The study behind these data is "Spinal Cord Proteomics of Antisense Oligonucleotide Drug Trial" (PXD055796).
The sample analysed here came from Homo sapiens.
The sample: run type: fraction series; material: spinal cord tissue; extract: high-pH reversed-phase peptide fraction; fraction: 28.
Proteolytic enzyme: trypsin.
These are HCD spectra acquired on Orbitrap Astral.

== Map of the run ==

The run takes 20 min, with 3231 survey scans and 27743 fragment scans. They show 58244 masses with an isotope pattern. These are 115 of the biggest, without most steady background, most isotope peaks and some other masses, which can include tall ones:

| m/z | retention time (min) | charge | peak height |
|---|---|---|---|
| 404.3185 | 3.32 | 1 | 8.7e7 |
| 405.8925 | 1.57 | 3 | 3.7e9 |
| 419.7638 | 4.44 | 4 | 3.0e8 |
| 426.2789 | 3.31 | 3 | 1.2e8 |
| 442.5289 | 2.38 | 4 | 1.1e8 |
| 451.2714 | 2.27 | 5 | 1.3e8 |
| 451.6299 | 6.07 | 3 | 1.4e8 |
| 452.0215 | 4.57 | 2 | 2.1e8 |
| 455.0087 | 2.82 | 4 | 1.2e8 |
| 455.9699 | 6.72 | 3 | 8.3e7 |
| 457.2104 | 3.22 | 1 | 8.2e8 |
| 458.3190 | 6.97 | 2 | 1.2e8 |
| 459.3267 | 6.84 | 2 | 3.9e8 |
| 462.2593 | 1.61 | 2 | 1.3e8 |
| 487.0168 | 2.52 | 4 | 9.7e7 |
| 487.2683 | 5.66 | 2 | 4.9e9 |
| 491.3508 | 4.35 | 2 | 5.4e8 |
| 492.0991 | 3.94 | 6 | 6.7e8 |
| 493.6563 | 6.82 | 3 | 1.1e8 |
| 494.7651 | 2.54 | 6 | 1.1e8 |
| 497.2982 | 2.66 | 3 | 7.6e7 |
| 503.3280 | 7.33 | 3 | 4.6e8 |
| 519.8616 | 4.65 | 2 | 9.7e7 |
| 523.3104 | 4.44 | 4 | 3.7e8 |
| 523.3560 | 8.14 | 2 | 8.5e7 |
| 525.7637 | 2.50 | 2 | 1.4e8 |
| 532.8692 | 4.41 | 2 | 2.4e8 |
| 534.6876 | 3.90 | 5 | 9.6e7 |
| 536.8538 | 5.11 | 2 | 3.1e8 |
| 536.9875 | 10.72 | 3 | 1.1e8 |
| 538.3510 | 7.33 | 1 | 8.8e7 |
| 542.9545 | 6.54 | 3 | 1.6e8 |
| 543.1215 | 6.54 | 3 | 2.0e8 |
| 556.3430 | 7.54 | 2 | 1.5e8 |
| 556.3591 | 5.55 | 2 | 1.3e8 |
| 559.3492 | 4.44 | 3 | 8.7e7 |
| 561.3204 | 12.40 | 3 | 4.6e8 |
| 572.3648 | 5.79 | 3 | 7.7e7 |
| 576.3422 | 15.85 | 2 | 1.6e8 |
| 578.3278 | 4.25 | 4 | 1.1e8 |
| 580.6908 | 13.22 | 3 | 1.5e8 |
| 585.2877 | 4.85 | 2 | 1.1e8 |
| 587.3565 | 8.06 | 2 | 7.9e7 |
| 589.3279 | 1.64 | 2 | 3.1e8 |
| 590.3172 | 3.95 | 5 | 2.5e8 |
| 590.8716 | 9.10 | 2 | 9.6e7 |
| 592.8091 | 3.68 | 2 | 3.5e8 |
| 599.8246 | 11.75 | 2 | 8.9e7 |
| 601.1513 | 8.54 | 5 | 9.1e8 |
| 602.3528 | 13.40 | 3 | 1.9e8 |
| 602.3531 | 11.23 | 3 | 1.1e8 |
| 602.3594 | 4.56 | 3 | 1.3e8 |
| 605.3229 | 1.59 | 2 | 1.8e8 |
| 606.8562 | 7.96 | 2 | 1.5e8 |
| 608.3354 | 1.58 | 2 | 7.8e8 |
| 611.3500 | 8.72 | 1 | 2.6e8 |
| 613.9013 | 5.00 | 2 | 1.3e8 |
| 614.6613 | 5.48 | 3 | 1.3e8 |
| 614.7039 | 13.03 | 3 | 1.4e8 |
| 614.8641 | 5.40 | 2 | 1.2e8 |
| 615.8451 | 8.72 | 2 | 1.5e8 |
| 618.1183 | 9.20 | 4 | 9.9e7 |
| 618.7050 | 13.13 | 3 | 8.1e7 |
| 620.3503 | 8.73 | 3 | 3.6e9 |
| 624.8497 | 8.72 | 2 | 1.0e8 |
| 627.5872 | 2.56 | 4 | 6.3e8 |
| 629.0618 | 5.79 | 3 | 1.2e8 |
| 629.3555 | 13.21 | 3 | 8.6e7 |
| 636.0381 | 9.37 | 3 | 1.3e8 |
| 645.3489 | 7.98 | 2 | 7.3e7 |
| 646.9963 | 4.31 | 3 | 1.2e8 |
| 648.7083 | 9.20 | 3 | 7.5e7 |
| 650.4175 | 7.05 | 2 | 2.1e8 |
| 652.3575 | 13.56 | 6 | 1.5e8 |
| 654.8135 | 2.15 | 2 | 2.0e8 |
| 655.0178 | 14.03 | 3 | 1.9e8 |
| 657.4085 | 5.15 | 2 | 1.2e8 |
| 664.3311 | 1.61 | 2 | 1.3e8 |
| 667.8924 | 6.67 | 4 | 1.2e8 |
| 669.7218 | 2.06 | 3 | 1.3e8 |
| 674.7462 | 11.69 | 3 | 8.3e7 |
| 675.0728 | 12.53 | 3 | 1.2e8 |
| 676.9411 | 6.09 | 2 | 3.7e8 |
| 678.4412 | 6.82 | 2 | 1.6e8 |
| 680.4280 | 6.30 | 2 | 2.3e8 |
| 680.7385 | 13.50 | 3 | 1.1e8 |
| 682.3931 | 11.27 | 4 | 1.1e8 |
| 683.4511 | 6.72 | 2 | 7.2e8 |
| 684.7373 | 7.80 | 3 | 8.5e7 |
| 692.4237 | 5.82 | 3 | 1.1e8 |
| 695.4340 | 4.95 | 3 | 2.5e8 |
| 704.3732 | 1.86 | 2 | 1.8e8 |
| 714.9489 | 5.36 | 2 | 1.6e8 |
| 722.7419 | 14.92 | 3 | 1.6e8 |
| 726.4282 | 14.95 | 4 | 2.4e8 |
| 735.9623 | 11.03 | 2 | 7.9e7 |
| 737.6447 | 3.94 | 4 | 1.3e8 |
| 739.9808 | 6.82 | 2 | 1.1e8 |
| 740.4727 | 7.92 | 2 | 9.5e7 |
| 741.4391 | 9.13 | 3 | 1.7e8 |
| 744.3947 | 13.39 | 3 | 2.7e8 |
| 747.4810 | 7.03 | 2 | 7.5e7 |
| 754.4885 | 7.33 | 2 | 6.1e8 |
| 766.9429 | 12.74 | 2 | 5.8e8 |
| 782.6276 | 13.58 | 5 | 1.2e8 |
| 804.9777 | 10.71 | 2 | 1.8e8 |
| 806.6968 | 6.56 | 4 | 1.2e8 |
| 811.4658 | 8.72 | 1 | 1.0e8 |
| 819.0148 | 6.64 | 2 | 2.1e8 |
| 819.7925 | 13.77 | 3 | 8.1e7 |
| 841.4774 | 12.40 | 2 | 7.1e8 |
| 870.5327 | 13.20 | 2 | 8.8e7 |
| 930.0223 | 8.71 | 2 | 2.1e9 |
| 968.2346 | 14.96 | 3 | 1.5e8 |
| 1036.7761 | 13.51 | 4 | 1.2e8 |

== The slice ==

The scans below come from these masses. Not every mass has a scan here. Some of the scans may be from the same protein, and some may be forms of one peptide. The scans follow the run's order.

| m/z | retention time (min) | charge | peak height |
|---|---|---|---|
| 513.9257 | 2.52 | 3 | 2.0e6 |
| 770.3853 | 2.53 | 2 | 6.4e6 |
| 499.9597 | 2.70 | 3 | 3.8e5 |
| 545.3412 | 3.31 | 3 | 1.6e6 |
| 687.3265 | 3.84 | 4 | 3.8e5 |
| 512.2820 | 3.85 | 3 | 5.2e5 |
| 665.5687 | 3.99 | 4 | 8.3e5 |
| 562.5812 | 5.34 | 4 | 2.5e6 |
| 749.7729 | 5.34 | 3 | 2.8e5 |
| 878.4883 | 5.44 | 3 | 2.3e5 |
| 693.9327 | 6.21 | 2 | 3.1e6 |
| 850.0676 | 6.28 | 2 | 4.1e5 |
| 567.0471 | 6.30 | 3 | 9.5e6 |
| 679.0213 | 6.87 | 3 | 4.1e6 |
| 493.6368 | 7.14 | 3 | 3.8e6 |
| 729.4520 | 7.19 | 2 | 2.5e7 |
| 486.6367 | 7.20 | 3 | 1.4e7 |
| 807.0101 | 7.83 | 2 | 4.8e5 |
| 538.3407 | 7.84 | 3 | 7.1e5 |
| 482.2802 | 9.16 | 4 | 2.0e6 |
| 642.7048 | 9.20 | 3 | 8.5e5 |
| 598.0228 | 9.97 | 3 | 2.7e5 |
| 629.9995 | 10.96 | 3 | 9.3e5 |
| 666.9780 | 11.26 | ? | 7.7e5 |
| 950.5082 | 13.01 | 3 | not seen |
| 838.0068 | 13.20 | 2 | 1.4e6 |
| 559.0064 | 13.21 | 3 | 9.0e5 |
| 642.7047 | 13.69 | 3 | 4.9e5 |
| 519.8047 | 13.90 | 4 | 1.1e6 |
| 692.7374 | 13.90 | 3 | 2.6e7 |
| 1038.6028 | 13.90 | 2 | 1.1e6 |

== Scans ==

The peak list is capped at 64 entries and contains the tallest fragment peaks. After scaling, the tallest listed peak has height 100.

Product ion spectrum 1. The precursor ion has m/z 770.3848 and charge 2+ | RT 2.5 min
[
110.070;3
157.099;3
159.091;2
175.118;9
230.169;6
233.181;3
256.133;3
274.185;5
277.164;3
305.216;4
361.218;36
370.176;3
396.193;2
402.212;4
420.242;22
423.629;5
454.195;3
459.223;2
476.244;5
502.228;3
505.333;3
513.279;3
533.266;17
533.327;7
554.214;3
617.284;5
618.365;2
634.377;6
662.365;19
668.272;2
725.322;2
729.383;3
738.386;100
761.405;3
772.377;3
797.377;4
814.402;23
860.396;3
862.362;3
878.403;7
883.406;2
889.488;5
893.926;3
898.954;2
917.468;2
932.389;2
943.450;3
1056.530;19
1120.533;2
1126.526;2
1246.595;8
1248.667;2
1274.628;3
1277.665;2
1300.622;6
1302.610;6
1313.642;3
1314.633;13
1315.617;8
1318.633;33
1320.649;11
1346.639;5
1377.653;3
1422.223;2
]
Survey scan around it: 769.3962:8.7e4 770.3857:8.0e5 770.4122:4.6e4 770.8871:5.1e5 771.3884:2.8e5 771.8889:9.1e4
Leading candidate: [+304.2071]-DLEP[+15.9949]GTMDSVR, tentative; alternatively [+304.2071]-DLEPGTM[+15.9949]DSVR, tentative
The peaks do not settle the modification site.
Source protein: Tubulin beta-4B chain (TUBB4B, P68371) (or a close relative)
Peak labels, taking the likeliest candidate: 361.218 y3; 420.242 b1; 662.365 b3; 175.118 y1; 878.403 y8; 533.327 b2; 634.377 a3; 274.185 y2; 476.244 y4; 305.216 whole tag; 860.396 y8-H2O; 505.333 a2; 459.223 y4-NH3; 1120.533 y10

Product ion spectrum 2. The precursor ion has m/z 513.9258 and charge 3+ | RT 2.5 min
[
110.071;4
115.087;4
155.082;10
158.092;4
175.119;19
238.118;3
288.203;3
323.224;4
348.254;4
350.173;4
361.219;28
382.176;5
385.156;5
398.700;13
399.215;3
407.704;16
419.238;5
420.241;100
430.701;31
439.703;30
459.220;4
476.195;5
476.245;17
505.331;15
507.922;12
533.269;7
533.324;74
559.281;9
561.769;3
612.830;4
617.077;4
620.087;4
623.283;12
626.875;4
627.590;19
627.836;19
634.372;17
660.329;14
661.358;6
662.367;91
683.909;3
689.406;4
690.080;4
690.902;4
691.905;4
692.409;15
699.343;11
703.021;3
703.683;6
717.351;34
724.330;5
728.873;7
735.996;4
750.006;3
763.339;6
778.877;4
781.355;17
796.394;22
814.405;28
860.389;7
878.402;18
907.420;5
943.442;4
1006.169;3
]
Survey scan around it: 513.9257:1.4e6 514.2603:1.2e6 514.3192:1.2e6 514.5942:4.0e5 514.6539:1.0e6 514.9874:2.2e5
Leading candidate: [+304.2071]-DLEPGTM[+15.9949]DSVR, confident
Source protein: Tubulin beta-4B chain (TUBB4B, P68371) (or a close relative)
Peak labels: 420.241 b1; 662.367 b3; 533.324 b2; 717.351 y7-CH4SO; 430.701 y8-H2O^2+; 439.703 y8^2+; 814.405 y8-CH4SO; 361.219 y3; 175.119 y1; 878.402 y8; 781.355 y7; 634.372 a3; 476.245 y4; 407.704 y8-CH4SO^2+; 505.331 a2; 660.329 y6-CH4SO; 507.922 precursor-H2O^3+; 623.283 y5; 155.082 internal PG; 559.281 y5-CH4SO; 860.389 y8-H2O; 763.339 y7-H2O; 724.330 y6; 382.176 y7-H2O^2+; 158.092 y1-NH3; 459.220 y4-NH3; 943.442 y9-CH4SO

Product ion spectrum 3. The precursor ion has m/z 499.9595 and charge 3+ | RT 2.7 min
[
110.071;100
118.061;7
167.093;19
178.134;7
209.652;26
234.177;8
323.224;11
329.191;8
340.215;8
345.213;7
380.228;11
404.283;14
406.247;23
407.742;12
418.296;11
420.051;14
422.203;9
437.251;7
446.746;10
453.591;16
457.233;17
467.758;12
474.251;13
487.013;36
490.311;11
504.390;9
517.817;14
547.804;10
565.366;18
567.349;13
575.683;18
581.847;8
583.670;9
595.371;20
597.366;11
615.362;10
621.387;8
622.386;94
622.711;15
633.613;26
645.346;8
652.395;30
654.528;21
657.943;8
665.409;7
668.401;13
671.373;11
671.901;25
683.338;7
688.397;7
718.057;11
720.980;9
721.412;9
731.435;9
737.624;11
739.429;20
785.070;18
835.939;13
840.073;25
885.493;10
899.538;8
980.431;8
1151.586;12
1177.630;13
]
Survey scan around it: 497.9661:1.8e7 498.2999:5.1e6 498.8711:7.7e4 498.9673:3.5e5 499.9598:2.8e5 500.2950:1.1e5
Leading candidate: [+304.2071]-LFGHSGSGK[+304.2071], confident
Source protein: Death-associated protein kinase 1 (DAPK1, P53355)
Peak labels: 110.071 imm(H); 622.386 b3; 652.395 y4; 739.429 y5; 595.371 y3; 565.366 b2; 418.296 b1; 380.228 b4^2+; 885.493 b6-H2O; 721.412 y5-H2O

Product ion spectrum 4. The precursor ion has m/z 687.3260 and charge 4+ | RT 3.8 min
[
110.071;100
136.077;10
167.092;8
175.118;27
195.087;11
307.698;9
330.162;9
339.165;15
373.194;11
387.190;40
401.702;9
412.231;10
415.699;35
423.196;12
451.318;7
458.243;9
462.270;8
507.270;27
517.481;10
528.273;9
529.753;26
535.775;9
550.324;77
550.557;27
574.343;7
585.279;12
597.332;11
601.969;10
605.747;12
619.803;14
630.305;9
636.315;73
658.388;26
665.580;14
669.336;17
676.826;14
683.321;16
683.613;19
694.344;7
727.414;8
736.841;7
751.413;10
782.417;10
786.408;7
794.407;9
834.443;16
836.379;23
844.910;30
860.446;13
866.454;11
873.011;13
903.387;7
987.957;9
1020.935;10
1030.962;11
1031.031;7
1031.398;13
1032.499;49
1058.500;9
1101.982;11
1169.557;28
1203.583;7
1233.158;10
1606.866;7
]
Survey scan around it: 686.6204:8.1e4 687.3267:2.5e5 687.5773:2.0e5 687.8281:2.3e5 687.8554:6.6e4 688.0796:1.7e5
Leading candidate: [+304.2071]-SDEHGIDPTGTYHGDSDLQLER, fairly confident
Source protein: Tubulin beta-4B chain (TUBB4B, P68371) (or a close relative)
Peak labels: 110.071 imm(H); 636.315 b3; 1032.499 y9; 387.190 b4^2+; 415.699 b5^2+; 844.910 y15^2+; 1169.557 y10; 175.118 y1; 507.270 b2; 529.753 b7^2+; 658.388 y5; 836.379 y15-NH3^2+; 619.803 b9-H2O^2+; 860.446 y7; 423.196 internal HGID; 585.279 y10^2+; 195.087 internal HG; 136.077 imm(Y); 1058.500 b7; 528.273 y4-NH3; 167.092 internal HG-CO; 736.841 y13-H2O^2+

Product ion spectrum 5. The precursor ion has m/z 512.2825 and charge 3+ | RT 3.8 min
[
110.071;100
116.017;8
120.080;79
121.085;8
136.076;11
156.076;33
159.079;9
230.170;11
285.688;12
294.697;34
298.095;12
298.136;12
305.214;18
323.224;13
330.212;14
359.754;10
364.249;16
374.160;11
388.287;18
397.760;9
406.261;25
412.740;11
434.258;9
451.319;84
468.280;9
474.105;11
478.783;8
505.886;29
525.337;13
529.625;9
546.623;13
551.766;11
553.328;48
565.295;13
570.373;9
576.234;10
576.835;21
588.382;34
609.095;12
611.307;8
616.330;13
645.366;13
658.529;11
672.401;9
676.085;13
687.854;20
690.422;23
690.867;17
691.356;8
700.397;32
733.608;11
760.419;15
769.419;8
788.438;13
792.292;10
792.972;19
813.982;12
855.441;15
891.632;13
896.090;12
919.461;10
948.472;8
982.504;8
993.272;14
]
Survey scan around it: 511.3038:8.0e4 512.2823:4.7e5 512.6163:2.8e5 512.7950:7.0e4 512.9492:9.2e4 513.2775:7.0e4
Leading candidate: [+304.2071]-TFFSC[+57.0215]HK[+304.2071], fairly confident
Source protein: Retinoid-inducible serine carboxypeptidase (SCPEP1, Q9HB40)
Peak labels: 110.071 imm(H); 451.319 y1; 120.080 imm(F); 553.328 b2; 294.697 y2^2+; 588.382 y2; 700.397 b3; 406.261 b1; 305.214 whole tag; 565.295 y6^2+; 525.337 a2; 298.095 internal C[+57.0215]H; 672.401 a3; 982.504 y5; 121.085 imm(F) isotope; 769.419 b4-H2O

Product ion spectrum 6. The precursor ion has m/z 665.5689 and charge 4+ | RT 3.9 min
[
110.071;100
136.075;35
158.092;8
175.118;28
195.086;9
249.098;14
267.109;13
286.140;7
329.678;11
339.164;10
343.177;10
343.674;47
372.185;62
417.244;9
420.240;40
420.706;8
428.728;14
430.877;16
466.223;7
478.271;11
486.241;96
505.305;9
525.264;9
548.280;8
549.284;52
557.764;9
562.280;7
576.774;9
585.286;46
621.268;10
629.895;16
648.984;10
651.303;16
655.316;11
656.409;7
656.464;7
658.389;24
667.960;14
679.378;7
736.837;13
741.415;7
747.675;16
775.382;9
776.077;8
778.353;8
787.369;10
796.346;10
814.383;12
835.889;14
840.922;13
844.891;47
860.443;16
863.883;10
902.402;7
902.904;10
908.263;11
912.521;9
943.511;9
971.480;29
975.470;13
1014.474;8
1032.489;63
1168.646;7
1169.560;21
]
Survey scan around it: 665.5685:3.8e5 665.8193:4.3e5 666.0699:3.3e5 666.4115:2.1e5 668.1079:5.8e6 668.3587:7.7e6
Relative to scan 4, the neutral mass is about 87.03 Da lighter. Recurring here: scan 4's y1, y5, y7, y9 and y15^2+. Shifted by that mass, divided by the ion's charge: scan 4's b2 to 420.240 (b1 here), b3 to 549.284 (b2 here), b4^2+ to 343.674 (b3^2+ here), b5^2+ to 372.185 (b4^2+ here), b7 to 971.480 (b6 here).
Leading candidate: [+304.2071]-DEHGIDPTGTYHGDSDLQLER, confident
Source protein: Tubulin beta-4B chain (TUBB4B, P68371) (or a close relative)
Peak labels: 110.071 imm(H); 486.241 b6^2+; 1032.489 y9; 372.185 b4^2+; 549.284 b2; 844.891 y15^2+; 343.674 b3^2+; 585.286 b8^2+; 420.240 b1; 136.075 imm(Y); 971.480 b6; 175.118 y1; 658.389 y5; 1169.560 b8; 860.443 y7; 428.728 b5^2+; 249.098 internal EH-H2O; 667.960 b16^3+; 835.889 y15-H2O^2+; 736.837 y13-H2O^2+; 975.470 y8; 267.109 internal EH; 814.383 b12^2+; 655.316 b10-H2O^2+; 902.904 y16^2+ isotope; 787.369 y14-H2O^2+; 195.086 internal HG; 417.244 y3; 576.774 y10-NH3^2+; 1014.474 y9-H2O; 158.092 y1-NH3; 902.402 y16^2+; 286.140 internal GID

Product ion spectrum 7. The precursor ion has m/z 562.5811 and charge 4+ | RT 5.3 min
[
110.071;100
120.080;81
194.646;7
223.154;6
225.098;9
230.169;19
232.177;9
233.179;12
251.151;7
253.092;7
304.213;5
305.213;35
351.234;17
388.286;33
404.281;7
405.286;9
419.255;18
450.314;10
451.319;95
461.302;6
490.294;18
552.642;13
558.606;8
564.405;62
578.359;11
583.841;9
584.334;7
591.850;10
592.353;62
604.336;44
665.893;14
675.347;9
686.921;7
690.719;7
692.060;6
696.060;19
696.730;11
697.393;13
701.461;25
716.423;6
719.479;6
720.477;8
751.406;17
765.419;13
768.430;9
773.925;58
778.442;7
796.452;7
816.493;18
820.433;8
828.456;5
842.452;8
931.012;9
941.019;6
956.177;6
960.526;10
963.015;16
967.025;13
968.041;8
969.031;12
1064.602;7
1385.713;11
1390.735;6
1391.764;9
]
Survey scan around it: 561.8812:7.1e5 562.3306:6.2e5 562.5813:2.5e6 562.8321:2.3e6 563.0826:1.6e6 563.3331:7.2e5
Leading candidate: [+304.2071]-NANFK[+304.2071]FTDHLK[+304.2071], confident
Source protein: Haptoglobin (HP, P00738)
Peak labels: 110.071 imm(H); 451.319 y1; 120.080 imm(F); 564.405 y2; 592.353 b5^2+; 773.925 b8^2+; 604.336 b3; 305.213 whole tag; 701.461 y3; 419.255 b1; 816.493 y4; 490.294 b2; 351.234 y3^2+; 751.406 b4; 665.893 b6^2+; 765.419 b8-NH3^2+; 583.841 b5-NH3^2+; 225.098 internal DH-CO; 842.452 b9^2+; 251.151 internal HL; 1064.602 y6; 796.452 internal K[+304.2071]FTD; 253.092 internal DH; 223.154 internal HL-CO; 716.423 b7^2+

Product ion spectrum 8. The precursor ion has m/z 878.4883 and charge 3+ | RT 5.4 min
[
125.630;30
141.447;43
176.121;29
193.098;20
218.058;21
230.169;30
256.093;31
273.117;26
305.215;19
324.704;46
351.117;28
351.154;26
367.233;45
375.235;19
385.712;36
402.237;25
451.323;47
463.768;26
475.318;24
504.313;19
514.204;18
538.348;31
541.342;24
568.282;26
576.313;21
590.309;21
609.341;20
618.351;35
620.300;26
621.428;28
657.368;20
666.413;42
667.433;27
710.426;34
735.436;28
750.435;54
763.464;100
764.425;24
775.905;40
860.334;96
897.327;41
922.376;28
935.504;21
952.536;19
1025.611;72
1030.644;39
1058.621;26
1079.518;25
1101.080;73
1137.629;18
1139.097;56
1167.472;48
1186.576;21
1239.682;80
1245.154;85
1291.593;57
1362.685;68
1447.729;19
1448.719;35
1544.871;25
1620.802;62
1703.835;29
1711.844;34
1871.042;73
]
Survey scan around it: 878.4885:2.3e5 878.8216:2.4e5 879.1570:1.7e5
Leading candidate: [+304.2071]-TLSFK[+304.2071]PC[+57.0215]GAQGDPQSK[+304.2071], fairly confident
Source protein: IQ motif and SEC7 domain-containing protein 3 (IQSEC3, Q9UPP2)
Peak labels: 763.464 y4; 750.435 b8^2+; 451.323 y1; 324.704 y3-H2O^2+; 666.413 y3; 1448.719 y11; 538.348 y2; 735.436 b4-H2O; 935.504 y6; 305.215 whole tag

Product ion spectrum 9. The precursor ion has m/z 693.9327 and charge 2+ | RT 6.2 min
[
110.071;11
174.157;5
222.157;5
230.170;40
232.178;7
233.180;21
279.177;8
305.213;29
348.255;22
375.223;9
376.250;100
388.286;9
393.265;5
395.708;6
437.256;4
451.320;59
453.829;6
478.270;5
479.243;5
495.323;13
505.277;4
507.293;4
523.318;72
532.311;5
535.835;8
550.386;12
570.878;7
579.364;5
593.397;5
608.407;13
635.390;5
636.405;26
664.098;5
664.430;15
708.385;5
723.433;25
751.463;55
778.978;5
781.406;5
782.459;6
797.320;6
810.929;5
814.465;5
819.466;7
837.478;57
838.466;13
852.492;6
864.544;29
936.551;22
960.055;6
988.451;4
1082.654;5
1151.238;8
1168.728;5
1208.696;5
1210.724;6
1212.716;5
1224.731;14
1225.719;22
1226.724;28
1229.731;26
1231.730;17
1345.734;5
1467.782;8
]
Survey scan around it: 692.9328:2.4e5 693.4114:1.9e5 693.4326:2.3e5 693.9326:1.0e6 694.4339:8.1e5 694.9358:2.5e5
Leading candidate: [+304.2071]-AFISNVK[+304.2071], confident
Source protein: Cytoskeleton-associated protein 5 (CKAP5, Q14008)
Peak labels: 376.250 b1; 523.318 b2; 451.320 y1; 837.478 b5; 751.463 y4; 305.213 whole tag; 864.544 y5; 636.405 b3; 723.433 b4; 936.551 b6; 348.255 a1; 664.430 y3; 608.407 a3; 495.323 a2; 550.386 y2; 819.466 b5-H2O

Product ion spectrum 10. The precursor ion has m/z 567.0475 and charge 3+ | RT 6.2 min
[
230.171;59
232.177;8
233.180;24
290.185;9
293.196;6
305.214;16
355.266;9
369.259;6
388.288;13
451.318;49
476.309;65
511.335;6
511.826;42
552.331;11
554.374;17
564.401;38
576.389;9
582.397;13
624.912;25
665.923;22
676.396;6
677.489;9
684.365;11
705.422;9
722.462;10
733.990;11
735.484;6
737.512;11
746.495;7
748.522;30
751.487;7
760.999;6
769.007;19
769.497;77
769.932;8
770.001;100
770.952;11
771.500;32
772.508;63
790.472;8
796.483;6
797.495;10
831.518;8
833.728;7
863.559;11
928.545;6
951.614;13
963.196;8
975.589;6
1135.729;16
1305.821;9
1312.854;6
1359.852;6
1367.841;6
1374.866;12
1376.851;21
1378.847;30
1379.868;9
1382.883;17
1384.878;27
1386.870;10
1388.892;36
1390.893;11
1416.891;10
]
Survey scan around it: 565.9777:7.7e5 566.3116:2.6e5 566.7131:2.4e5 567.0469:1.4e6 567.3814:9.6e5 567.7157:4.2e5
Leading candidate: [+304.2071]-K[+304.2071]VDALLK[+304.2071], confident
Source protein: CAP-Gly domain-containing linker protein 2 (CLIP2, Q9UDT6)
Peak labels: 476.309 b3^2+; 451.318 y1; 511.826 b4^2+; 564.401 y2; 748.522 y4; 624.912 b6^2+; 305.214 whole tag; 1135.729 b5; 951.614 b3; 737.512 b1; 863.559 y5; 677.489 y3; 369.259 b1^2+

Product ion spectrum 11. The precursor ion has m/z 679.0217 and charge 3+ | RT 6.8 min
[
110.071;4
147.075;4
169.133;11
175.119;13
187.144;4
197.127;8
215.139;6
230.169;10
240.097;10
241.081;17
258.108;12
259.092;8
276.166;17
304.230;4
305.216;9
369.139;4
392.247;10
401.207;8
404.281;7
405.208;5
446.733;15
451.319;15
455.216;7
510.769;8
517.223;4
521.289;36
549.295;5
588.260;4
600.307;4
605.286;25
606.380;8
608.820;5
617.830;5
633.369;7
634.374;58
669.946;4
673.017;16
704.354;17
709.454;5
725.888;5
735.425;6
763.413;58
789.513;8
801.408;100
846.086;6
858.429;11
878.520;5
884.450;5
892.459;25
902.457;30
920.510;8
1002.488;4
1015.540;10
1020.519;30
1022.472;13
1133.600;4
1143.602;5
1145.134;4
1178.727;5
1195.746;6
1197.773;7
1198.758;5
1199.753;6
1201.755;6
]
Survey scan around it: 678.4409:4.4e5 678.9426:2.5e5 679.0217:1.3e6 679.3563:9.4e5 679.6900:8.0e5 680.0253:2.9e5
Leading candidate: [+304.2071]-SELEEQLTPVAEETR, confident
Source protein: Apolipoprotein E (APOE, P02649)
Peak labels: 801.408 y7; 634.374 b3; 763.413 b4; 521.289 b2; 1020.519 b6; 902.457 y8; 892.459 b5; 605.286 y5; 276.166 y2; 704.354 y6; 241.081 internal EE-H2O; 673.017 precursor-H2O^3+; 175.119 y1; 258.108 internal EQ; 169.133 internal PV-CO; 240.097 internal EQ-H2O; 1015.540 y9; 392.247 b1; 305.216 whole tag; 606.380 a3; 259.092 internal EE; 401.207 y7^2+; 197.127 internal PV; 735.425 a4; 215.139 internal LT; 884.450 y8-H2O; 1143.602 y10; 405.208 y3; 187.144 internal LT-CO; 517.223 y4-NH3; 1133.600 b7; 588.260 y5-NH3

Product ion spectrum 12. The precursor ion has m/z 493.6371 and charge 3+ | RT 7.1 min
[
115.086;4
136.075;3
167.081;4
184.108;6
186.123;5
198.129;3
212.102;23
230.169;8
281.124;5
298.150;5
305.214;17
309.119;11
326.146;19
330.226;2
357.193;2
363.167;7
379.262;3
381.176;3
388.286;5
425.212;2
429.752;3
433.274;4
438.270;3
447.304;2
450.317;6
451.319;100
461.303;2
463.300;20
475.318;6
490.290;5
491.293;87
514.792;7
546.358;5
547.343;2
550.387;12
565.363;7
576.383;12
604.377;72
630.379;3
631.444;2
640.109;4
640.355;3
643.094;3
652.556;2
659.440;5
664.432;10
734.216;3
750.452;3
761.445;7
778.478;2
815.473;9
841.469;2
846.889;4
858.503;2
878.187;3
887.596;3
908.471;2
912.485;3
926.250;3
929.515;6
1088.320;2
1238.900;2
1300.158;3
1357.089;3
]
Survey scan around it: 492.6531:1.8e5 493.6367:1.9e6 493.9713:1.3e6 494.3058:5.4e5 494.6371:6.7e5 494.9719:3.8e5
Leading candidate: [+304.2071]-WIPNNVK[+304.2071], tentative; alternatively [+304.2071]-WLPNNVK[+304.2071], tentative
The I/L forms fit the peaks equally well.
Source protein: Tubulin beta-4B chain (TUBB4B, P68371) (or a close relative)
Peak labels, taking the likeliest candidate: 451.319 y1; 491.293 b1; 604.377 b2; 212.102 internal PN; 463.300 a1; 326.146 internal PNN; 305.214 whole tag; 550.387 y2; 576.383 a2; 664.432 y3; 815.473 b4; 761.445 y4-NH3; 929.515 b5; 184.108 internal PN-CO; 912.485 b5-NH3; 429.752 y5-NH3^2+; 438.270 y5^2+; 778.478 y4; 858.503 y5-NH3; 425.212 internal PNNV

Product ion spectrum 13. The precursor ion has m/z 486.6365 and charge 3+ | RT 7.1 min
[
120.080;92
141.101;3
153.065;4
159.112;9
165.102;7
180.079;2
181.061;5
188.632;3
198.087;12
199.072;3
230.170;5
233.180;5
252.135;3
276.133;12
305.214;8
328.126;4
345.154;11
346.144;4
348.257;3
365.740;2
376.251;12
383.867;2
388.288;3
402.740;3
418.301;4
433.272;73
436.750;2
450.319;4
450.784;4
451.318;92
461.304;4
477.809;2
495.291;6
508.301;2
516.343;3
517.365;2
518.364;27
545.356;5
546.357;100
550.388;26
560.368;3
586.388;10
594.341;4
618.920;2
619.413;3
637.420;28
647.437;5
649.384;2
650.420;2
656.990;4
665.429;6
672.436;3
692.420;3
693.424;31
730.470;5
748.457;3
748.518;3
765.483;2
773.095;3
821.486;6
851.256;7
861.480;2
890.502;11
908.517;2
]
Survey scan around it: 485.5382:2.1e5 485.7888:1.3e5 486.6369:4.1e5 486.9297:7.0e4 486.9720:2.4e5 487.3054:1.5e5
Leading candidate: [+304.2071]-AGIFQSVK[+304.2071], confident
Source protein: Cytochrome c oxidase subunit 6C (COX6C, P09669)
Peak labels: 546.357 b3; 451.318 y1; 120.080 imm(F); 433.272 b2; 693.424 b4; 637.420 y3; 518.364 a3; 550.388 y2; 376.251 b1; 276.133 internal FQ; 890.502 b6-H2O; 305.214 whole tag; 665.429 a4; 821.486 b5; 619.413 y3-H2O; 748.457 y4-NH3; 348.257 a1; 765.483 y4; 908.517 b6

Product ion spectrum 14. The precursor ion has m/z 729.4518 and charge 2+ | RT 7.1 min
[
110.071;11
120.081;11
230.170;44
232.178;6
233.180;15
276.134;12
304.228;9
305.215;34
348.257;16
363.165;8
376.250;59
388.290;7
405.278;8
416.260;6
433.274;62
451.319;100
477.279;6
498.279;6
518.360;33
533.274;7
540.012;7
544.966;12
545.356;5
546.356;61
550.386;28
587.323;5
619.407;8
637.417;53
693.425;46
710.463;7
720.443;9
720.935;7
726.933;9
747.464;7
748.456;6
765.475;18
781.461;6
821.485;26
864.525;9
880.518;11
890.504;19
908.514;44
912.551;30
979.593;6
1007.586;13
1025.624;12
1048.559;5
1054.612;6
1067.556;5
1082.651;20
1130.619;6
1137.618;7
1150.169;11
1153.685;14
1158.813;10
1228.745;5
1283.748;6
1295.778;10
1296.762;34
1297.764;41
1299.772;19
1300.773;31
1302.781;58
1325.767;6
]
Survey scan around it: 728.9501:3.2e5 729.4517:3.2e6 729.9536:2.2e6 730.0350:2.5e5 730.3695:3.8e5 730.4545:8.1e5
Same neutral mass as scan 13, at another charge and at about the same time. Shared peaks include that scan's b3, b4, b5, b6, y1, y2, y3 and y4.
Leading candidate: [+304.2071]-AGIFQSVK[+304.2071], confident
Source protein: Cytochrome c oxidase subunit 6C (COX6C, P09669)
Peak labels: 451.319 y1; 433.274 b2; 546.356 b3; 376.250 b1; 637.417 y3; 693.425 b4; 908.514 b6; 305.215 whole tag; 518.360 a3; 912.551 y5; 550.386 y2; 821.485 b5; 1082.651 y7; 890.504 b6-H2O; 765.475 y4; 348.257 a1; 1007.586 b7; 276.134 internal FQ; 1025.624 y6; 880.518 a6; 120.081 imm(F); 720.443 precursor-H2O^2+; 363.165 internal FQS; 405.278 a2; 619.407 y3-H2O; 720.935 precursor-NH3^2+; 747.464 y4-H2O; 979.593 a7; 748.456 y4-NH3

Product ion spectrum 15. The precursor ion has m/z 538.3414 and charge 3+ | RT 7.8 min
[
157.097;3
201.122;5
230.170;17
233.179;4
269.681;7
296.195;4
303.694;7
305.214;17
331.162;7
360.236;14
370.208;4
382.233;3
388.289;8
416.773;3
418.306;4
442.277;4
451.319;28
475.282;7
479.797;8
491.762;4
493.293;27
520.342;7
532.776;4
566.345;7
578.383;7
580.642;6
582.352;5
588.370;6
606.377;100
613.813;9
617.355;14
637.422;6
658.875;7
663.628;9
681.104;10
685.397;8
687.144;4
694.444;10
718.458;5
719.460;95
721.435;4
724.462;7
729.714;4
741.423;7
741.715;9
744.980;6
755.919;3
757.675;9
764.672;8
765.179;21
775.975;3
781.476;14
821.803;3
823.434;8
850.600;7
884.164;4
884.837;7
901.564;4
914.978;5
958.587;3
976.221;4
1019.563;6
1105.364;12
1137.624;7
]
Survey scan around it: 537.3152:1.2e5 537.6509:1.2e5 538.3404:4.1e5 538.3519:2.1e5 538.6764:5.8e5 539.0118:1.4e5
Leading candidate: [+304.2071]-STLIISGVSK[+304.2071], confident
Source protein: Phospholipid transfer protein C2CD2L (C2CD2L, O14523)
Peak labels: 606.377 b3; 719.460 b4; 451.319 y1; 493.293 b2; 305.214 whole tag; 781.476 y5; 694.444 y4; 269.681 y2^2+; 520.342 y2-H2O; 331.162 internal SGVS; 475.282 b2-H2O; 578.383 a3; 637.422 y3; 588.370 b3-H2O; 201.122 internal IS; 901.564 b6-H2O; 157.097 internal GV; 382.233 y5-H2O^2+; 958.587 b7-H2O

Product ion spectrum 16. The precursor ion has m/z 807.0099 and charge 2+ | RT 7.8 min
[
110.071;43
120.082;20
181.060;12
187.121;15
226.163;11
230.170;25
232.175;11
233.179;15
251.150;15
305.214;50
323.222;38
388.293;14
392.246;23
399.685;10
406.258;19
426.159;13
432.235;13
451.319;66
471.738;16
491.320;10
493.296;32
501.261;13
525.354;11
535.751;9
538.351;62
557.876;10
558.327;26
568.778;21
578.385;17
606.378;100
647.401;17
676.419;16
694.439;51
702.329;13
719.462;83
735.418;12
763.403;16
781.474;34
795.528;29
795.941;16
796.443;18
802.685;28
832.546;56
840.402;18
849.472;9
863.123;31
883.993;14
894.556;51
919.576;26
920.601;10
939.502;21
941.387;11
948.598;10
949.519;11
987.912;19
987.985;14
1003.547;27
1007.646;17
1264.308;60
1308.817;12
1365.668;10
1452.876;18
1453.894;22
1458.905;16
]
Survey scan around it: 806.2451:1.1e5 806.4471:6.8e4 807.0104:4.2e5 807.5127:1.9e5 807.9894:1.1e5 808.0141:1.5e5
The same neutral mass as scan 15, in a different charge state and at about the same time. The peaks in common include scan 15's b2, b3, b4, y1, y4 and y5.
Leading candidate: [+304.2071]-STLIISGVSK[+304.2071], confident
Source protein: Phospholipid transfer protein C2CD2L (C2CD2L, O14523)
Peak labels: 606.378 b3; 719.462 b4; 451.319 y1; 538.351 y2; 832.546 b5; 694.439 y4; 894.556 y6; 305.214 whole tag; 781.474 y5; 493.296 b2; 919.576 b6; 392.246 b1; 578.385 a3; 1007.646 y7

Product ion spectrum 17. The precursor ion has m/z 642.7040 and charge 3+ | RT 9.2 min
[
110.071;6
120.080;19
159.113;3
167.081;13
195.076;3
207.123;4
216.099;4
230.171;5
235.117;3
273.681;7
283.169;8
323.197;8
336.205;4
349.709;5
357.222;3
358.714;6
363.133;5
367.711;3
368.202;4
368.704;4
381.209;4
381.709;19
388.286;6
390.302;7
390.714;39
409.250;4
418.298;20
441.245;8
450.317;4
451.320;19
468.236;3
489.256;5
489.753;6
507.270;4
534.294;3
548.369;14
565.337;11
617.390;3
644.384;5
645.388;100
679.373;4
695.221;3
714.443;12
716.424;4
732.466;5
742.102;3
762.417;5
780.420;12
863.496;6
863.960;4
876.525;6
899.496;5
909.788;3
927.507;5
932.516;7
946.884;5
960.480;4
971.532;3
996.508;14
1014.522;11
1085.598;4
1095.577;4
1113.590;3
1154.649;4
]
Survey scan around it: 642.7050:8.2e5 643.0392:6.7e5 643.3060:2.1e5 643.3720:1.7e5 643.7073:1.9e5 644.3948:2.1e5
Leading candidate: [+304.2071]-IM[+15.9949]NTFSVVPS[-18.0106]PK[+304.2071], fairly confident
Source protein: Tubulin beta-4B chain (TUBB4B, P68371) (or a close relative)
Peak labels: 418.298 b1; 120.080 imm(F); 451.320 y1; 548.369 y2; 996.508 b6-H2O; 780.420 b4; 714.443 y4; 565.337 b2; 1014.522 b6; 390.302 a1; 863.496 b5-CH4SO; 762.417 b4-H2O; 363.133 internal M[+15.9949]NT; 1095.577 b7-H2O; 1085.598 a7; 679.373 b3; 716.424 b4-CH4SO; 617.390 y3; 1113.590 b7

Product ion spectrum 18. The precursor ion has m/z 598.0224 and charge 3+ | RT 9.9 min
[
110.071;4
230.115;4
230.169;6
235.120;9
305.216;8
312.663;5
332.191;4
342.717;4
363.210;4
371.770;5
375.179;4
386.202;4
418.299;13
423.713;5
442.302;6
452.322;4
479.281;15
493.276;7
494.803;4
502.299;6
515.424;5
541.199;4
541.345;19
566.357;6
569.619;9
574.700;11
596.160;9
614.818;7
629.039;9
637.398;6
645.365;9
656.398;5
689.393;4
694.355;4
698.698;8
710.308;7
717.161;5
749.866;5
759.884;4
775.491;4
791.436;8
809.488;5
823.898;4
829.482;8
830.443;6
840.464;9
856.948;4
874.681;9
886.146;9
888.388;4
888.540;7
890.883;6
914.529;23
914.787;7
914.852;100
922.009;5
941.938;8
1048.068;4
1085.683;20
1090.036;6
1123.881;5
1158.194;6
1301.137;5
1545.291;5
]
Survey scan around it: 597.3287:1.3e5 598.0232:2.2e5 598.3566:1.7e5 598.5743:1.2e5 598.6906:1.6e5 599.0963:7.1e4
Leading candidate: [+304.2071]-WATQLPHIPVAVR, fairly confident
Source protein: Protein PTHB1 (BBS9, Q3SYG4)
Peak labels: 541.345 y5; 645.365 b3-H2O; 791.436 b4; 305.216 whole tag; 888.540 y8; 637.398 y6-NH3; 809.488 b12^2+; 110.071 imm(H)

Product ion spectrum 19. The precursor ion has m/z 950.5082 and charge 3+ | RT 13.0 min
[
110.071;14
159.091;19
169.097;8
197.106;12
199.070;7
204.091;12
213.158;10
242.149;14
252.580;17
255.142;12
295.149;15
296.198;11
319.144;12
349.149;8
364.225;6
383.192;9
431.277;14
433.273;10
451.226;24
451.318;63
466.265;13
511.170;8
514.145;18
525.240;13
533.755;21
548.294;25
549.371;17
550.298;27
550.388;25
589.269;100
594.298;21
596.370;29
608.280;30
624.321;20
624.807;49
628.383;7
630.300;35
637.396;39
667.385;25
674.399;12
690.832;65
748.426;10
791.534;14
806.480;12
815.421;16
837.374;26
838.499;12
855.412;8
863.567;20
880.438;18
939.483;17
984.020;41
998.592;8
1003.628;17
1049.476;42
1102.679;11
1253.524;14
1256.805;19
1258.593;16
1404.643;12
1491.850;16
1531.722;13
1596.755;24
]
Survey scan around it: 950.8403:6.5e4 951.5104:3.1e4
Leading candidate: [+304.2071]-QDFC[+57.0215]HGQVMWPPLSALQVK[+304.2071], confident
Source protein: Alpha-1,6-mannosylglycoprotein 6-beta-N-acetylglucosaminyltransferase A (MGAT5, Q09328)
Peak labels: 589.269 b7^2+; 451.318 y1; 1049.476 b6; 630.300 b8-NH3^2+; 837.374 b4-H2O; 667.385 a3; 550.388 y2; 548.294 b2; 159.091 imm(W); 1256.805 y9; 1258.593 b8-H2O; 791.534 y4; 110.071 imm(H); 525.240 b6^2+; 466.265 internal PPLSA; 433.273 b1; 855.412 b4

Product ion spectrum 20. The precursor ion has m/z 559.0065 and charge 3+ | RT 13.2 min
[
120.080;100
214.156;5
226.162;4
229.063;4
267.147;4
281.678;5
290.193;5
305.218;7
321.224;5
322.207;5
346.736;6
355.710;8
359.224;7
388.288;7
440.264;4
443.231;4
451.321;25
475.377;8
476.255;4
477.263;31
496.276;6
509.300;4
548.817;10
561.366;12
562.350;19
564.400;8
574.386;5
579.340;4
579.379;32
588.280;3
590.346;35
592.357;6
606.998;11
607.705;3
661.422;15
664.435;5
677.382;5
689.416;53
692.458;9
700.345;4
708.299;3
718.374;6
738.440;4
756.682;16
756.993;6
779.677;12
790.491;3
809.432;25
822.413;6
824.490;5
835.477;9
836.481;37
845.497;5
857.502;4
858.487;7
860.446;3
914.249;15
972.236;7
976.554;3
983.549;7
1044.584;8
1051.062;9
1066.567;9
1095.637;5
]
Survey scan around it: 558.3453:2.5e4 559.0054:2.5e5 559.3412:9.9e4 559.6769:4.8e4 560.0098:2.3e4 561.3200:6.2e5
Leading candidate: [+304.2071]-GDIVFFLQK[+304.2071], confident
Source protein: Exopolyphosphatase PRUNE1 (PRUNE1, Q86TP1)
Peak labels: 120.080 imm(F); 689.416 b4; 836.481 b5; 590.346 b3; 579.379 y2; 477.263 b2; 451.321 y1; 562.350 a3; 661.422 a4; 561.366 y2-H2O; 692.458 y3; 983.549 b6; 346.736 y3^2+; 281.678 y2-NH3^2+; 290.193 y2^2+; 226.162 y1^2+

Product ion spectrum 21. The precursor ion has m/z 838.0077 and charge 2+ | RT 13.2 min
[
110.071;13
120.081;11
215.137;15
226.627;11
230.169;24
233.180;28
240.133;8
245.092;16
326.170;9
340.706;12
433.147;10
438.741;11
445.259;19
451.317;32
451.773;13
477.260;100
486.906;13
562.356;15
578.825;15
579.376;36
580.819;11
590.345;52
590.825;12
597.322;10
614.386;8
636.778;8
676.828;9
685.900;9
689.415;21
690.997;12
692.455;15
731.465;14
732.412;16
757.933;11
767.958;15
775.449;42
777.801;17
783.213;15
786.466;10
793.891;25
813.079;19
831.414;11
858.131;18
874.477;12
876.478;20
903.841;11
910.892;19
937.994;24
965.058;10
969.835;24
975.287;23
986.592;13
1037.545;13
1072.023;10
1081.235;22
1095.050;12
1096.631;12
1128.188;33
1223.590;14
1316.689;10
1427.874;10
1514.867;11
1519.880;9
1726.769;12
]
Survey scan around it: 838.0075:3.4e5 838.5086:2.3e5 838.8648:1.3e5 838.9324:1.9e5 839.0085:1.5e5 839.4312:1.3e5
Same neutral mass as scan 20, in a different charge state and at about the same time. Shared peaks include scan 20's b2, b3, b4, y1, y2 and y3.
Leading candidate: [+304.2071]-GDIVFFLQK[+304.2071], confident
Source protein: Exopolyphosphatase PRUNE1 (PRUNE1, Q86TP1)
Peak labels: 477.260 b2; 590.345 b3; 579.376 y2; 451.317 y1; 689.415 b4; 692.455 y3; 986.592 y5; 1096.631 b7; 120.081 imm(F)

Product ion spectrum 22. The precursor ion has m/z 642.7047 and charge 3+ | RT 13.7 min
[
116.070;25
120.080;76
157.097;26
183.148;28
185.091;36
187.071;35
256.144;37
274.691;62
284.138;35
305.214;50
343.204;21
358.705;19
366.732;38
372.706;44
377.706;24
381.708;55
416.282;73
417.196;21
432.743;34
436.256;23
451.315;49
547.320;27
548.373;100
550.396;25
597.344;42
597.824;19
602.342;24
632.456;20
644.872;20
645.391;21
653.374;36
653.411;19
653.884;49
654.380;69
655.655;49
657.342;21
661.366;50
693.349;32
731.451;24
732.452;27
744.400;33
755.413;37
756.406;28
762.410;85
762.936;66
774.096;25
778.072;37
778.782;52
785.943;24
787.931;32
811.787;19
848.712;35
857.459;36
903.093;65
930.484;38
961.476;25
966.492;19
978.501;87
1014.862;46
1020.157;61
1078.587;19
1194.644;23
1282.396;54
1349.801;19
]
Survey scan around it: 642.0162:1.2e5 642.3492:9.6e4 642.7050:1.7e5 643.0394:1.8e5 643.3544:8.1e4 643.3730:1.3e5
Leading candidate: unidentified

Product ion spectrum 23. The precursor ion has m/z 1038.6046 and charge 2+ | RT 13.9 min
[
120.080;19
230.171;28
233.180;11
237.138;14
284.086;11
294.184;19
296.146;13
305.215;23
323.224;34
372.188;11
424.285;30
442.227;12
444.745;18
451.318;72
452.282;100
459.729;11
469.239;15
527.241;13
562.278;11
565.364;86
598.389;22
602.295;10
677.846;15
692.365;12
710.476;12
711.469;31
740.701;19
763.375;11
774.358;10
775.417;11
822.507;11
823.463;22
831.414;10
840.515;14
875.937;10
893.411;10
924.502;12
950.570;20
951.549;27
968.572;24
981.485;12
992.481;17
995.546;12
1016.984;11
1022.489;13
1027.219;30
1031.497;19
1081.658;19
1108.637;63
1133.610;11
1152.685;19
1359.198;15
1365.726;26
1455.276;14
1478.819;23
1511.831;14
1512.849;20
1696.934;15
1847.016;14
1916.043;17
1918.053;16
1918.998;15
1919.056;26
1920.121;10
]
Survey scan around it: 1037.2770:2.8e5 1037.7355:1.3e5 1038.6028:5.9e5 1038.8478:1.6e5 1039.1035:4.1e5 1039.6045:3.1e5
Leading candidate: [+304.2071]-FIGNSTAIQELFK[+304.2071], confident
Source protein: Tubulin beta-4B chain (TUBB4B, P68371) (or a close relative)
Peak labels: 452.282 b1; 565.364 b2; 451.318 y1; 1108.637 b8; 711.469 y3; 424.285 a1; 951.549 y5-NH3; 1365.726 b10; 968.572 y5; 1478.819 b11; 305.215 whole tag; 598.389 y2; 823.463 b5; 950.570 y5-H2O; 1152.685 y7; 1081.658 y6; 120.080 imm(F); 1511.831 y11; 840.515 y4; 442.227 internal AIQE; 995.546 b7; 924.502 b6; 822.507 y4-H2O; 372.188 internal IGNS

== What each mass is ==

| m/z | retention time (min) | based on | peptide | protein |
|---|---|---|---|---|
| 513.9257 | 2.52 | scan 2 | [+304.2071]-DLEPGTM[+15.9949]DSVR | TUBB4B (or a close relative) |
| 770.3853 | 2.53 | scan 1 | [+304.2071]-DLEP[+15.9949]GTMDSVR (site uncertain) | TUBB4B (or a close relative) |
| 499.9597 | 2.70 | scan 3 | [+304.2071]-LFGHSGSGK[+304.2071] | DAPK1 |
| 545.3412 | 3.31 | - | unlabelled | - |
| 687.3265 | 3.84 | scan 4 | [+304.2071]-SDEHGIDPTGTYHGDSDLQLER | TUBB4B (or a close relative) |
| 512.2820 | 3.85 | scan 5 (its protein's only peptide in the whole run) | [+304.2071]-TFFSC[+57.0215]HK[+304.2071] | SCPEP1 (rests on one peptide) |
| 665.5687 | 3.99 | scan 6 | [+304.2071]-DEHGIDPTGTYHGDSDLQLER | TUBB4B (or a close relative) |
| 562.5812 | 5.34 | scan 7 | [+304.2071]-NANFK[+304.2071]FTDHLK[+304.2071] | HP |
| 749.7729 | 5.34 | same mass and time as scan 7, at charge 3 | [+304.2071]-NANFK[+304.2071]FTDHLK[+304.2071] | HP |
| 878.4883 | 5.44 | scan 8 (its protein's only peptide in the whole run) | [+304.2071]-TLSFK[+304.2071]PC[+57.0215]GAQGDPQSK[+304.2071] | IQSEC3 (rests on one peptide) |
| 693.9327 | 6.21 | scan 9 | [+304.2071]-AFISNVK[+304.2071] | CKAP5 |
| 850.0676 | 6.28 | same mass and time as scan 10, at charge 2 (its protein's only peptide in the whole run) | [+304.2071]-K[+304.2071]VDALLK[+304.2071] | CLIP2 (rests on one peptide) |
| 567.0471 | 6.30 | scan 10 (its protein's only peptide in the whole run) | [+304.2071]-K[+304.2071]VDALLK[+304.2071] | CLIP2 (rests on one peptide) |
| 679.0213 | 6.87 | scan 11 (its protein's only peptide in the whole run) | [+304.2071]-SELEEQLTPVAEETR | APOE (rests on one peptide) |
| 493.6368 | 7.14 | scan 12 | [+304.2071]-WIPNNVK[+304.2071] (I or L uncertain) | TUBB4B (or a close relative) |
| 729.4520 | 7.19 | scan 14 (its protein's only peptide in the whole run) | [+304.2071]-AGIFQSVK[+304.2071] | COX6C (rests on one peptide) |
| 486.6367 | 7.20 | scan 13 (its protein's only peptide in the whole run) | [+304.2071]-AGIFQSVK[+304.2071] | COX6C (rests on one peptide) |
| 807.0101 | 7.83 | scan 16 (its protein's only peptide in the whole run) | [+304.2071]-STLIISGVSK[+304.2071] | C2CD2L (rests on one peptide) |
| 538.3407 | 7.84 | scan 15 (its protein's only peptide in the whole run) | [+304.2071]-STLIISGVSK[+304.2071] | C2CD2L (rests on one peptide) |
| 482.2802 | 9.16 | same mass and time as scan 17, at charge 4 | [+304.2071]-IM[+15.9949]NTFSVVPS[-18.0106]PK[+304.2071] | TUBB4B (or a close relative) |
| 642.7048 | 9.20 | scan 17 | [+304.2071]-IM[+15.9949]NTFSVVPS[-18.0106]PK[+304.2071] | TUBB4B (or a close relative) |
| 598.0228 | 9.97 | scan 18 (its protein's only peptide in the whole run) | [+304.2071]-WATQLPHIPVAVR | BBS9 (rests on one peptide) |
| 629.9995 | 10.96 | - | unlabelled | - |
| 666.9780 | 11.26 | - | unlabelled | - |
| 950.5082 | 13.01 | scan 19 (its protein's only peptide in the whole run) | [+304.2071]-QDFC[+57.0215]HGQVMWPPLSALQVK[+304.2071] | MGAT5 (rests on one peptide) |
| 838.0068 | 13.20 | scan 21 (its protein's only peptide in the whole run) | [+304.2071]-GDIVFFLQK[+304.2071] | PRUNE1 (rests on one peptide) |
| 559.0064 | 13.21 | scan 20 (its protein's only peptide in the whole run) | [+304.2071]-GDIVFFLQK[+304.2071] | PRUNE1 (rests on one peptide) |
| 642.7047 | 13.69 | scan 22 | unlabelled | - |
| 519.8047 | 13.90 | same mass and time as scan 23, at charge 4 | [+304.2071]-FIGNSTAIQELFK[+304.2071] | TUBB4B (or a close relative) |
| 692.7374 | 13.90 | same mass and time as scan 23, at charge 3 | [+304.2071]-FIGNSTAIQELFK[+304.2071] | TUBB4B (or a close relative) |
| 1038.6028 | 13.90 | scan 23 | [+304.2071]-FIGNSTAIQELFK[+304.2071] | TUBB4B (or a close relative) |

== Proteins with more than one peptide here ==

- Scans 1, 2, 4, 6, 12, 17 and 23: 6 peptides of Tubulin beta-4B chain (TUBB4B, P68371). These scans cover residues 25-46, 67-77, 163-174, 344-350 and 367-379 of its 445 residues. Each could also come from a close relative.